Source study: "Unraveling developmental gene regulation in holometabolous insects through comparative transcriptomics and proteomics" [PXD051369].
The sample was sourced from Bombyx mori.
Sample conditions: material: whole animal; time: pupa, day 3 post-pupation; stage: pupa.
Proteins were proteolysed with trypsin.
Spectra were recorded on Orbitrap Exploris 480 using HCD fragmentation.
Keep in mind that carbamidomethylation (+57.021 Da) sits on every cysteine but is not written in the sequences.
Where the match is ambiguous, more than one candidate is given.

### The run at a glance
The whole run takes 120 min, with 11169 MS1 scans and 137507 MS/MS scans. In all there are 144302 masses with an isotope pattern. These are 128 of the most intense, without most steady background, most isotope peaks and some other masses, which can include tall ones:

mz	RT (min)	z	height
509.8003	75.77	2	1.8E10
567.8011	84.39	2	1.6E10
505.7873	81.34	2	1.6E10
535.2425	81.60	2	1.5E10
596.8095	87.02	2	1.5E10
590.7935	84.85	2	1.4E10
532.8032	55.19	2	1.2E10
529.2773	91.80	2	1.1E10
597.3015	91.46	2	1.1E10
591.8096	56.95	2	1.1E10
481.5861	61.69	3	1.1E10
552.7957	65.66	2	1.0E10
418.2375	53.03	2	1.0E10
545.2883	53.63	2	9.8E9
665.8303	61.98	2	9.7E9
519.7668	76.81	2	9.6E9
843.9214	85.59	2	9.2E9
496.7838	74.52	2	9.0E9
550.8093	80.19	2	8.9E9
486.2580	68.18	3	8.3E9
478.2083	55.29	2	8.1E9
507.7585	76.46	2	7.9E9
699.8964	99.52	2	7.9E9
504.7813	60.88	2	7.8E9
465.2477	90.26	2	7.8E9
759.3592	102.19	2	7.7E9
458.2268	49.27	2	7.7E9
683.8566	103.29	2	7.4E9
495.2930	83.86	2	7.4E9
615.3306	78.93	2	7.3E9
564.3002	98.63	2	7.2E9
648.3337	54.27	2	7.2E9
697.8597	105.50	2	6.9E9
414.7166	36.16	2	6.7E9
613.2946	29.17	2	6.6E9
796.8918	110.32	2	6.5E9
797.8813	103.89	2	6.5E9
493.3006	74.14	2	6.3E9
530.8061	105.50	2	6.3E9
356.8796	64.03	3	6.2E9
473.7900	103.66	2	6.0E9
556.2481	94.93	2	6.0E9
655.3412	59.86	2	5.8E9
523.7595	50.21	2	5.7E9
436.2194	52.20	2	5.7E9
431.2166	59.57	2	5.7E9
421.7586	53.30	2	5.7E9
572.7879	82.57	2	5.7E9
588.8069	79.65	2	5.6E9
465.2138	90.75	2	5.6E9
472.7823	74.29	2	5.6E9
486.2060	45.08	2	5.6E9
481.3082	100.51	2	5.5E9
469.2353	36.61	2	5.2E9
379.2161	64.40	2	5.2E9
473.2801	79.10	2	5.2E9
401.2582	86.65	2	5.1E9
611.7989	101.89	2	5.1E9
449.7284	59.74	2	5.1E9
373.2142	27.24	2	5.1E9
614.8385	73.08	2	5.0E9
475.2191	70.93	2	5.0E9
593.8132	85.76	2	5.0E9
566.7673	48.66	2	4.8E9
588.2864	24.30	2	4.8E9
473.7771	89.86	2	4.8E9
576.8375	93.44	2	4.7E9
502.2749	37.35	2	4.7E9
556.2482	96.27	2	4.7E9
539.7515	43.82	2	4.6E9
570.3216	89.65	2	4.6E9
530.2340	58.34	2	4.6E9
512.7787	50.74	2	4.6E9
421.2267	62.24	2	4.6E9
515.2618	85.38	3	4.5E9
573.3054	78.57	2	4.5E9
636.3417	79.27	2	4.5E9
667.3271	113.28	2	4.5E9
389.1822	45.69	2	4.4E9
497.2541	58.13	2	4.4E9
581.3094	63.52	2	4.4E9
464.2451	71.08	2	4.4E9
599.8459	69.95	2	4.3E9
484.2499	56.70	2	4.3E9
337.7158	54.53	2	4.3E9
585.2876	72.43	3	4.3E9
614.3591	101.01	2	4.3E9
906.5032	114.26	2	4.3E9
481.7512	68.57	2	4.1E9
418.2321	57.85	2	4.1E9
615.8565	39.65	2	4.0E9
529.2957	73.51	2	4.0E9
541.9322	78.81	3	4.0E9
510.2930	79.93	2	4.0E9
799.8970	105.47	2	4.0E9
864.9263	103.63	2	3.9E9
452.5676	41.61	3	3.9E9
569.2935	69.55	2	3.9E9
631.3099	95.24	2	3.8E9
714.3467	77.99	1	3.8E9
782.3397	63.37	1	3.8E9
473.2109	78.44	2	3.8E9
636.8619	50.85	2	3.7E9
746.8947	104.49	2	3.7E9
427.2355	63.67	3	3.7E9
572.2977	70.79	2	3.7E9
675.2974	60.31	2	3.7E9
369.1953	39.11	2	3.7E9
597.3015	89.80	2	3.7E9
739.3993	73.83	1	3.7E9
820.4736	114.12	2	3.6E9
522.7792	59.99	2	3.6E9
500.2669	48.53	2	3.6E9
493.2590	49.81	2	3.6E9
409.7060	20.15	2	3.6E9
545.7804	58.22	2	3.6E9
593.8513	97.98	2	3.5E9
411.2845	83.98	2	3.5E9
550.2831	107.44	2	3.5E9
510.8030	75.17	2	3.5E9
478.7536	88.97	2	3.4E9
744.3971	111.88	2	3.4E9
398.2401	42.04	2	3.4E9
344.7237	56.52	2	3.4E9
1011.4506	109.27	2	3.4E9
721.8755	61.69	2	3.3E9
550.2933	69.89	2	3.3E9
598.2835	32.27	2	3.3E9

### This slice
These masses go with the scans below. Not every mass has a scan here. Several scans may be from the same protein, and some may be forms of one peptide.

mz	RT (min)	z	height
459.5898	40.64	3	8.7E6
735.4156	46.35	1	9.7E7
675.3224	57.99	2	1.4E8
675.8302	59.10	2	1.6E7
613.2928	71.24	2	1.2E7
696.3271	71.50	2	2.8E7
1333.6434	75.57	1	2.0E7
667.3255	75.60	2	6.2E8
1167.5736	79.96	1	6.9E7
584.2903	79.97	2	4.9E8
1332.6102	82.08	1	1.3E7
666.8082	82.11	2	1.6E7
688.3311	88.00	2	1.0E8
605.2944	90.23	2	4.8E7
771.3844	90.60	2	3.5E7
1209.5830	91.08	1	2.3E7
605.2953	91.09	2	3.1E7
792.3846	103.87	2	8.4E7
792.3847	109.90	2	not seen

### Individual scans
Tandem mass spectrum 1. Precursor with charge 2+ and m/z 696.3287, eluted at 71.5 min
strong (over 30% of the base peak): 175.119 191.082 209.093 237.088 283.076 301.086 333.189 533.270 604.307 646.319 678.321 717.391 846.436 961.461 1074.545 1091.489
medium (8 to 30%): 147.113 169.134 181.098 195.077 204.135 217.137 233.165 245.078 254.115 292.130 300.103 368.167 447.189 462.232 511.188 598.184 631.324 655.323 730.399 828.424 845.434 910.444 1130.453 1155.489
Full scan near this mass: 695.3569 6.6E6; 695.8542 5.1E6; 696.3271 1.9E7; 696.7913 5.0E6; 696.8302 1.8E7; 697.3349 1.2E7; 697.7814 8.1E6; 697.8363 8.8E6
Suggested sequence: (+42.01)-QM(+15.99)LDELAAETGR
Conf.: more likely than not
Source protein: GH18 domain-containing protein (100141460, A0A8R2LVZ8), if the peptide is right
Assignments: 961.46: y9, 604.31: y6, 1074.55: y10, 846.44: y8, 717.39: y7, 533.27: y5, 301.09: b2-NH3, 175.12: y1, 333.19: y3, 462.23: y4, 300.10: b2-H2O, 828.42: y8-H2O, 254.12: b2-CH4SO, 245.08: int DE

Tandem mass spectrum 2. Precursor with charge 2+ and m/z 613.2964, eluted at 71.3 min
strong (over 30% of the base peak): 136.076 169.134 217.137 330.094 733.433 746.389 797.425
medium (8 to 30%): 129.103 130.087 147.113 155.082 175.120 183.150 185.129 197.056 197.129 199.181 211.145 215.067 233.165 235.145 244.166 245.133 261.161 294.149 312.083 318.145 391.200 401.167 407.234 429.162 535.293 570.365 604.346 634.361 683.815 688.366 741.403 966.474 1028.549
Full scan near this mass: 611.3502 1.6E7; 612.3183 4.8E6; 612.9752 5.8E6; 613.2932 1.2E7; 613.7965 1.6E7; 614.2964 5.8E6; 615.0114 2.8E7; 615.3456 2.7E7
Suggested sequence: (+42.01)-DGDVYVQLM(+15.99)K
Conf.: highly likely
Source protein: GH18 domain-containing protein (100141460, A0A8R2LVZ8)
Assignments: 330.09: b3, 136.08: immonium Y, 797.43: y6, 197.06: b2-H2O, 129.10: y1-H2O, 634.36: y5, 147.11: y1, 294.15: y2, 407.23: y3, 215.07: b2, 429.16: b4, 570.37: y5-CH4SO, 312.08: b3-H2O, 130.09: y1-NH3, 535.29: y4, 391.20: int YVQ, 401.17: a4

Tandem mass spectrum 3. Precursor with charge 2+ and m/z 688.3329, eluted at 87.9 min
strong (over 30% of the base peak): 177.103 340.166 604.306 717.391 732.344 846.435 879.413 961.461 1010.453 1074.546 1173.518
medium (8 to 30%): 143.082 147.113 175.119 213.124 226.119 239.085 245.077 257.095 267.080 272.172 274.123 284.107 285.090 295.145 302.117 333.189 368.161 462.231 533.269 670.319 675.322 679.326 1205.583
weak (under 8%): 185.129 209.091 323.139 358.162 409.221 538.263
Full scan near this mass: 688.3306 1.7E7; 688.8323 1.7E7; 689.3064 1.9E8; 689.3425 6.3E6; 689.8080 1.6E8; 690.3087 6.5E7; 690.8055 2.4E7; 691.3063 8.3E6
Suggested sequence: (+42.01)-QMLDELAAETGR
Conf.: more likely than not
Source protein: GH18 domain-containing protein (100141460, A0A8R2LVZ8), if the peptide is right
Assignments: 961.46: y9, 1074.55: y10, 604.31: y6, 846.44: y8, 717.39: y7, 533.27: y5, 175.12: y1, 302.12: b2, 274.12: a2, 333.19: y3, 285.09: b2-NH3, 143.08: a1, 284.11: b2-H2O, 462.23: y4, 1205.58: y11, 679.33: p-H2O++, 358.16: int LDE

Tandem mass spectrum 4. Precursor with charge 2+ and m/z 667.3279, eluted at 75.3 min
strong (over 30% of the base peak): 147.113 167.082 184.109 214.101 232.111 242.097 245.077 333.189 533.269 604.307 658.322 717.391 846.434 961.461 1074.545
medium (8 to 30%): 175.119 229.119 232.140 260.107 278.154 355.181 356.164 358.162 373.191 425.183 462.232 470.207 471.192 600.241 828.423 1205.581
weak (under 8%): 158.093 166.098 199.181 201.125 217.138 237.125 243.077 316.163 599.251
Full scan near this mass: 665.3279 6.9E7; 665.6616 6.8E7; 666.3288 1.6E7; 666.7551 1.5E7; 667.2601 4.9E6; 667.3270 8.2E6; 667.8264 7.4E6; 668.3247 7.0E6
Suggested sequence: QMLDELAAETGR
Conf.: almost certain
Source protein: GH18 domain-containing protein (100141460, A0A8R2LVZ8)
Assignments: 604.31: y6, 1074.55: y10, 961.46: y9, 717.39: y7, 846.43: y8, 533.27: y5, 658.32: p-H2O++, 232.11: a2, 245.08: int DE, 242.10: b2-H2O, 333.19: y3, 260.11: b2, 229.12: int LD, 471.19: b4-NH3, 358.16: int LDE, 175.12: y1, 462.23: y4, 356.16: b3-NH3, 470.21: b4-H2O, 600.24: b5-NH3, 355.18: b3-H2O, 1205.58: y11, 373.19: b3, 828.42: y8-H2O, 232.14: y2, 158.09: y1-NH3, 599.25: b5-H2O, 243.08: b2-NH3, 201.13: int LD-CO, 316.16: y3-NH3

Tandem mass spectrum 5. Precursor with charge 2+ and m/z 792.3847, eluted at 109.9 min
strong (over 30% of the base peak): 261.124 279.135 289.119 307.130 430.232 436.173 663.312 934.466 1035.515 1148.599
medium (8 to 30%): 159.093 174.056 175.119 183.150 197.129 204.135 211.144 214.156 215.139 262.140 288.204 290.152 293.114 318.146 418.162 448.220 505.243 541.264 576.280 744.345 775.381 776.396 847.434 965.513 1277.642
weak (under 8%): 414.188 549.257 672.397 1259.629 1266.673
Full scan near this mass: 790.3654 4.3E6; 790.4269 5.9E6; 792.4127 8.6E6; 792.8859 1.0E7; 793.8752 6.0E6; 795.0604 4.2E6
Suggested sequence: (+42.01)-TYELTSAISAGWDK
Conf.: more likely than not
Source protein: GH18 domain-containing protein (100141460, A0A8R2LVZ8), if the peptide is right
Assignments: 279.14: a2, 1035.52: y10, 436.17: b3, 307.13: b2, 663.31: y6, 934.47: y9, 1148.60: y11, 289.12: b2-H2O, 505.24: y4, 1277.64: y12, 776.40: y7, 576.28: y5, 847.43: y8, 418.16: b3-H2O, 262.14: y2, 159.09: immonium W, 215.14: int LT, 448.22: y3, 293.11: int YE, 197.13: int LT-H2O, 549.26: b4, 1259.63: y12-H2O

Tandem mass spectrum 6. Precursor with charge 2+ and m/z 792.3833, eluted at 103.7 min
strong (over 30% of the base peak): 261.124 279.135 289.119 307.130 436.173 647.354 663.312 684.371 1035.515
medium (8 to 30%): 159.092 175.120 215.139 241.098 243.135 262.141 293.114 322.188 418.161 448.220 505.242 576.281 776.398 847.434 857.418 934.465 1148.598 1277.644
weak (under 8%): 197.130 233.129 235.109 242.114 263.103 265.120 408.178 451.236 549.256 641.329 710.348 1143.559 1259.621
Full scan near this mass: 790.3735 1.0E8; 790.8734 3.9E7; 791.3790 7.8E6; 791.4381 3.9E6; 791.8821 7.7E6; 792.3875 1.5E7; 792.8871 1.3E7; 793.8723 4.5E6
Suggested sequence: (+42.01)-TYELTSAISAGWDK
Conf.: more likely than not
Source protein: GH18 domain-containing protein (100141460, A0A8R2LVZ8), if the peptide is right
Assignments: 279.14: a2, 436.17: b3, 307.13: b2, 1035.52: y10, 663.31: y6, 289.12: b2-H2O, 505.24: y4, 934.47: y9, 1148.60: y11, 576.28: y5, 1277.64: y12, 776.40: y7, 847.43: y8, 262.14: y2, 418.16: b3-H2O, 243.14: int EL, 448.22: y3, 215.14: int LT, 293.11: int YE, 159.09: immonium W, 549.26: b4, 408.18: a3, 265.12: int YE-CO, 197.13: int LT-H2O, 1259.62: y12-H2O

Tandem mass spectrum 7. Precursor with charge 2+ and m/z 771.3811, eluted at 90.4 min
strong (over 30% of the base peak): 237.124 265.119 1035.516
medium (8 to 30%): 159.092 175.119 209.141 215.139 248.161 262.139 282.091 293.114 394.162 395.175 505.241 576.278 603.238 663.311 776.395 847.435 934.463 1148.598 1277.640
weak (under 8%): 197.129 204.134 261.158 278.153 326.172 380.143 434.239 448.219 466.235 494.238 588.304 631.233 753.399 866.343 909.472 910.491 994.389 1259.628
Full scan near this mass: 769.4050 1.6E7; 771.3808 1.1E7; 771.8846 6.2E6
Suggested sequence: TYELTSAISAGWDK
Conf.: almost certain
Source protein: GH18 domain-containing protein (100141460, A0A8R2LVZ8)
Assignments: 237.12: a2, 265.12: b2, 1035.52: y10, 934.46: y9, 663.31: y6, 394.16: b3, 159.09: immonium W, 505.24: y4, 776.40: y7, 1277.64: y12, 1148.60: y11, 576.28: y5, 847.44: y8, 215.14: int LT, 293.11: int YE, 262.14: y2, 448.22: y3, 197.13: int LT-H2O, 1259.63: y12-H2O

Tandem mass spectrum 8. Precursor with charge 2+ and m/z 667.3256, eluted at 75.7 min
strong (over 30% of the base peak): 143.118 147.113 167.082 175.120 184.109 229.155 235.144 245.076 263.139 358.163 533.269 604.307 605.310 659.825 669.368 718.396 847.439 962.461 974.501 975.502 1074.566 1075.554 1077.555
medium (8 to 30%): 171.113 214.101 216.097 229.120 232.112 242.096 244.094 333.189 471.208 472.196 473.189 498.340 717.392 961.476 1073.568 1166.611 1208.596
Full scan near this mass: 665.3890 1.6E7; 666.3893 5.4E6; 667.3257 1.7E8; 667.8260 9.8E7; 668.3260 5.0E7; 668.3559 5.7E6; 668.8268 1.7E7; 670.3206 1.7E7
Same precursor as scan 4 and at about the same time. Shared peaks include that scan's y1, y3, y5, y6 and y7.
Suggested sequence: QMLDELAAETGR
Conf.: almost certain
Source protein: GH18 domain-containing protein (100141460, A0A8R2LVZ8)
Assignments: 604.31: y6, 175.12: y1, 533.27: y5, 333.19: y3, 232.11: a2, 717.39: y7, 242.10: b2-H2O

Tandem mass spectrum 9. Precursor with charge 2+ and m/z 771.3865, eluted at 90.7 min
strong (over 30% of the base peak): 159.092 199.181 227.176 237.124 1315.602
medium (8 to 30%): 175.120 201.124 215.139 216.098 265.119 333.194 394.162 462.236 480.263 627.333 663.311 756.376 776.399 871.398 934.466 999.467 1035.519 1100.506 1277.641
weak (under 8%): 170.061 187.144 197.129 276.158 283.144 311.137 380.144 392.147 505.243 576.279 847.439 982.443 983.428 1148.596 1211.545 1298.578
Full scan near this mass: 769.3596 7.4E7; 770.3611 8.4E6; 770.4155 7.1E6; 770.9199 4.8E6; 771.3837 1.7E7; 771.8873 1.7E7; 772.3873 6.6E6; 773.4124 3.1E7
The same precursor as scan 7 and at about the same time. Recurring here: scan 7's y5, y6, y7, y8, y9, y10, y11 and y12.
Suggested sequence: TYELTSAISAGWDK
Conf.: highly likely
Source protein: GH18 domain-containing protein (100141460, A0A8R2LVZ8)
Assignments: 237.12: a2, 159.09: immonium W, 265.12: b2, 216.10: int SAG, 1035.52: y10, 394.16: b3, 663.31: y6, 934.47: y9, 776.40: y7, 1277.64: y12, 1148.60: y11, 576.28: y5, 847.44: y8, 505.24: y4

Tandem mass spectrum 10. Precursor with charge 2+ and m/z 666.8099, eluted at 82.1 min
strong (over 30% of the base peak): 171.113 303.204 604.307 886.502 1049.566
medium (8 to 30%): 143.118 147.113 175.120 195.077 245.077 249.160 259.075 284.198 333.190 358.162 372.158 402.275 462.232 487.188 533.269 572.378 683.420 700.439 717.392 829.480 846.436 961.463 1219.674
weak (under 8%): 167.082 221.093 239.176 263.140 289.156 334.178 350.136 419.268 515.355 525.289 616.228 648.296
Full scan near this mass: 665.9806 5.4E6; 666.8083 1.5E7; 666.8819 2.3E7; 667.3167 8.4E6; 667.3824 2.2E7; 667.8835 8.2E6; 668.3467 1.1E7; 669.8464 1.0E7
Against scan 8, this peptide measures about 1.03 Da lighter. Shared peaks include that scan's y1, y3, y5, y6 and y7.
Suggested sequence: (-17.03)-QM(+15.99)LDELAAETGR
Conf.: almost certain
Source protein: GH18 domain-containing protein (100141460, A0A8R2LVZ8)
Assignments: 604.31: y6, 259.08: b2, 717.39: y7, 533.27: y5, 487.19: b4, 372.16: b3, 333.19: y3, 846.44: y8, 961.46: y9, 358.16: int LDE, 175.12: y1, 462.23: y4, 195.08: b2-CH4SO, 616.23: b5
Likely co-fragmented peptide: IGIYGEQGLVGVK (2+, m/z 666.88): 147.11: y1, 171.11: b2, 284.20: b3, 303.20: y3, 402.28: y4, 515.36: y5, 572.38: y6, 700.44: y7, 829.48: y8, 886.50: y9, 1049.57: y10, 1219.67: y12

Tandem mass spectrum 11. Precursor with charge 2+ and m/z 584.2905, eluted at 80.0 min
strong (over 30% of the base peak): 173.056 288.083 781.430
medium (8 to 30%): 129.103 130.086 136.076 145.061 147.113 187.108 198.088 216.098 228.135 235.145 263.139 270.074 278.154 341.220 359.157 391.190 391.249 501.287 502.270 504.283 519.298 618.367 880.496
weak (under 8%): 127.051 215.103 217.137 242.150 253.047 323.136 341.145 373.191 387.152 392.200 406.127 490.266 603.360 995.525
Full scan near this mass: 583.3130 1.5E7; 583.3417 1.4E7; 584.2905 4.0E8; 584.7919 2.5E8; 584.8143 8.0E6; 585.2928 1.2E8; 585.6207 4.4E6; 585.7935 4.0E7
Suggested sequence: DGDVYVQLMK
Conf.: almost certain
Source protein: GH18 domain-containing protein (100141460, A0A8R2LVZ8)
Assignments: 288.08: b3, 781.43: y6, 173.06: b2, 618.37: y5, 147.11: y1, 278.15: y2, 145.06: a2, 519.30: y4, 136.08: immonium Y, 187.11: int DV-CO, 228.14: int VQ, 263.14: int VY, 504.28: int YVQL, 235.15: int VY-CO, 502.27: y4-NH3, 270.07: b3-H2O, 880.50: y7, 130.09: y1-NH3, 341.22: int VQL, 359.16: a4, 501.29: y4-H2O, 129.10: y1-H2O, 387.15: b4, 242.15: int QL, 995.53: y8, 373.19: int QLM, 215.10: int DV, 490.27: int VYVQ

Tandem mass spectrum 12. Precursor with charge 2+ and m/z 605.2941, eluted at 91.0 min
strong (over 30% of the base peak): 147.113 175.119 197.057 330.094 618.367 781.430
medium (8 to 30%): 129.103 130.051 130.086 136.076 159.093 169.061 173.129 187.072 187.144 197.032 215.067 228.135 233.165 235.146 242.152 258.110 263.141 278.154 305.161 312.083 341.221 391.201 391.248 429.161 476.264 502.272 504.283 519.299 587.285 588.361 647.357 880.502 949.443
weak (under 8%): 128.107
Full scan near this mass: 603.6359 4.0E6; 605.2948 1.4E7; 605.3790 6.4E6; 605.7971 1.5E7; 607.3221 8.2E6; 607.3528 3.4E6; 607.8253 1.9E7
Against scan 2, this peptide measures about 16.00 Da lighter. Recurring here: that scan's b2, b3, b4 and y1. Moved by the same mass: scan 2's y4 to 519.30, y5 to 618.37, y6 to 781.43.
Suggested sequence: (+42.01)-DGDVYVQLMK
Conf.: highly likely
Source protein: GH18 domain-containing protein (100141460, A0A8R2LVZ8)
Assignments: 330.09: b3, 781.43: y6, 197.06: b2-H2O, 618.37: y5, 147.11: y1, 136.08: immonium Y, 215.07: b2, 391.20: int YVQ, 519.30: y4, 129.10: y1-H2O, 312.08: b3-H2O, 278.15: y2, 429.16: b4, 880.50: y7, 502.27: y4-NH3, 130.09: y1-NH3, 187.07: a2, 228.14: int VQ, 504.28: int YVQL, 263.14: int VY, 341.22: int VQL, 235.15: int VY-CO, 130.05: a1, 242.15: int QL

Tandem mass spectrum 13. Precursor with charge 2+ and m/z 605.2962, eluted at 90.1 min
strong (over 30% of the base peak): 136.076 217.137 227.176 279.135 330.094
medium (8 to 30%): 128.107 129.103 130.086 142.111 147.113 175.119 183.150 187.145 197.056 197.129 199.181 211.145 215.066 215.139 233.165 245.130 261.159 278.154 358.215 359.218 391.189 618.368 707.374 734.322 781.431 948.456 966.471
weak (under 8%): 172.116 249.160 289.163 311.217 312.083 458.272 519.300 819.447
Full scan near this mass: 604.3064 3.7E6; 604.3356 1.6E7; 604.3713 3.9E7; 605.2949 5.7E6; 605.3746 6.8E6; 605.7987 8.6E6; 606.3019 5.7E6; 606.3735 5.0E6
The same precursor as scan 12. The peaks in common include that scan's b2, b3, y1, y2, y4, y5 and y6.
Suggested sequence: (+42.01)-DGDVYVQLMK
Conf.: more likely than not
Source protein: GH18 domain-containing protein (100141460, A0A8R2LVZ8), if the peptide is right
Assignments: 330.09: b3, 136.08: immonium Y, 781.43: y6, 147.11: y1, 129.10: y1-H2O, 197.06: b2-H2O, 618.37: y5, 130.09: y1-NH3, 215.07: b2, 278.15: y2, 519.30: y4, 312.08: b3-H2O

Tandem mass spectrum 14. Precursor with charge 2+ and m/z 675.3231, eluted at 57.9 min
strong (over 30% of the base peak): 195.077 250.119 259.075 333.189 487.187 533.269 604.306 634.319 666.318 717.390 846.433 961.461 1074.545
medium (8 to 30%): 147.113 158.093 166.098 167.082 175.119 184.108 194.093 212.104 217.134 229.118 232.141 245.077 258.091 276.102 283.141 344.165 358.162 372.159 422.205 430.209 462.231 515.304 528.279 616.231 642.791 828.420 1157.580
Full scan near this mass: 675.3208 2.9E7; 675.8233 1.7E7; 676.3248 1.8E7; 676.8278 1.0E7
Relative to scan 4, this peptide measures about 15.99 Da heavier. Recurring here: scan 4's y3, y4, y5, y6, y7, y8, y9 and y10. Shifted by that mass: that scan's b2 to 276.10.
Suggested sequence: QM(+15.99)LDELAAETGR
Conf.: almost certain
Source protein: GH18 domain-containing protein (100141460, A0A8R2LVZ8)
Assignments: 604.31: y6, 1074.55: y10, 961.46: y9, 666.32: p-H2O++, 259.08: b2-NH3, 846.43: y8, 717.39: y7, 533.27: y5, 487.19: b4-NH3, 333.19: y3, 175.12: y1, 276.10: b2, 372.16: b3-NH3, 358.16: int LDE, 245.08: int DE, 462.23: y4, 258.09: b2-H2O, 616.23: b5-NH3, 828.42: y8-H2O, 232.14: y2, 229.12: int LD, 1157.58: y11-CH4SO, 158.09: y1-NH3, 212.10: b2-CH4SO

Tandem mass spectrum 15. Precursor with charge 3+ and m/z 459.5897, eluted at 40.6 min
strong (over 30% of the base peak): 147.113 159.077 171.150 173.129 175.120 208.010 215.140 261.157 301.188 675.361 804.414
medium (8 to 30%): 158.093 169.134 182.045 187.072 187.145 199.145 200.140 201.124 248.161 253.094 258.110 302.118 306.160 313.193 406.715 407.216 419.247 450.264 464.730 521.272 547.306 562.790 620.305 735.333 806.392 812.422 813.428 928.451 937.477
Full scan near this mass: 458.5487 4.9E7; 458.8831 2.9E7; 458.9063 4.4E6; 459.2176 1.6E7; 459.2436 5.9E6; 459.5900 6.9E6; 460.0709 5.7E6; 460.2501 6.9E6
Suggested sequence: no reliable match

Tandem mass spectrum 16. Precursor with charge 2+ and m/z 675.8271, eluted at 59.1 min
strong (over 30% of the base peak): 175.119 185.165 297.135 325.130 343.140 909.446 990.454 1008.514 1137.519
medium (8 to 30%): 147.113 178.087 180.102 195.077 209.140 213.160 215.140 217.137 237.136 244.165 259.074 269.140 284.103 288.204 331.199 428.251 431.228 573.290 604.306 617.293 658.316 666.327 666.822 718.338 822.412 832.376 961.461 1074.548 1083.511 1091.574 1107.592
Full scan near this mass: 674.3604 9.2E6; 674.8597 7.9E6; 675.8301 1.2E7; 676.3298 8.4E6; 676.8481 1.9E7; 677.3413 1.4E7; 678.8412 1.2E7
Suggested sequence: QM(+15.99)LDELAAETGR with an M+1 precursor
Conf.: about even
Source protein: GH18 domain-containing protein (100141460, A0A8R2LVZ8), if the peptide is right
Assignments: 175.12: y1, 1074.55: y10, 604.31: y6, 961.46: y9, 666.33: p-H2O++, 259.07: b2-NH3

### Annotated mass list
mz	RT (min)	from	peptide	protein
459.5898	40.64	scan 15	unassigned	-
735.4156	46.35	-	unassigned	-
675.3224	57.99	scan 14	QM(+15.99)LDELAAETGR	GH18 domain-containing protein (A0A8R2LVZ8)
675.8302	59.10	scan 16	QM(+15.99)LDELAAETGR with an M+1 precursor (uncertain)	GH18 domain-containing protein (A0A8R2LVZ8), if the peptide is right
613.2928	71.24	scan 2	(+42.01)-DGDVYVQLM(+15.99)K	GH18 domain-containing protein (A0A8R2LVZ8)
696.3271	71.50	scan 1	(+42.01)-QM(+15.99)LDELAAETGR (uncertain)	GH18 domain-containing protein (A0A8R2LVZ8), if the peptide is right
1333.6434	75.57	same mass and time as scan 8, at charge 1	QMLDELAAETGR	GH18 domain-containing protein (A0A8R2LVZ8)
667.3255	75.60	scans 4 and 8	QMLDELAAETGR	GH18 domain-containing protein (A0A8R2LVZ8)
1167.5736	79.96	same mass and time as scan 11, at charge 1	DGDVYVQLMK	GH18 domain-containing protein (A0A8R2LVZ8)
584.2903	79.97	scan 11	DGDVYVQLMK	GH18 domain-containing protein (A0A8R2LVZ8)
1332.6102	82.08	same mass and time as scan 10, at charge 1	(-17.03)-QM(+15.99)LDELAAETGR	GH18 domain-containing protein (A0A8R2LVZ8)
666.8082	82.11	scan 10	(-17.03)-QM(+15.99)LDELAAETGR	GH18 domain-containing protein (A0A8R2LVZ8)
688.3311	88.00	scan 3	(+42.01)-QMLDELAAETGR (uncertain)	GH18 domain-containing protein (A0A8R2LVZ8), if the peptide is right
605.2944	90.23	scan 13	(+42.01)-DGDVYVQLMK (uncertain)	GH18 domain-containing protein (A0A8R2LVZ8), if the peptide is right
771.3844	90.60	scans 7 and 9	TYELTSAISAGWDK	GH18 domain-containing protein (A0A8R2LVZ8)
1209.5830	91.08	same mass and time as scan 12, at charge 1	(+42.01)-DGDVYVQLMK	GH18 domain-containing protein (A0A8R2LVZ8)
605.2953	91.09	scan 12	(+42.01)-DGDVYVQLMK	GH18 domain-containing protein (A0A8R2LVZ8)
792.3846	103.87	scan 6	(+42.01)-TYELTSAISAGWDK (uncertain)	GH18 domain-containing protein (A0A8R2LVZ8), if the peptide is right
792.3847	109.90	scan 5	(+42.01)-TYELTSAISAGWDK (uncertain)	GH18 domain-containing protein (A0A8R2LVZ8), if the peptide is right

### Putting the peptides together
- Scans 2, 4, 7, 8, 9, 10, 11, 12 and 14: 3 peptides of GH18 domain-containing protein (100141460, A0A8R2LVZ8). These scans cover residues 364-373 and 377-402 of its 593 residues. Scans 1, 3, 5, 6, 13 and 16 may belong here too.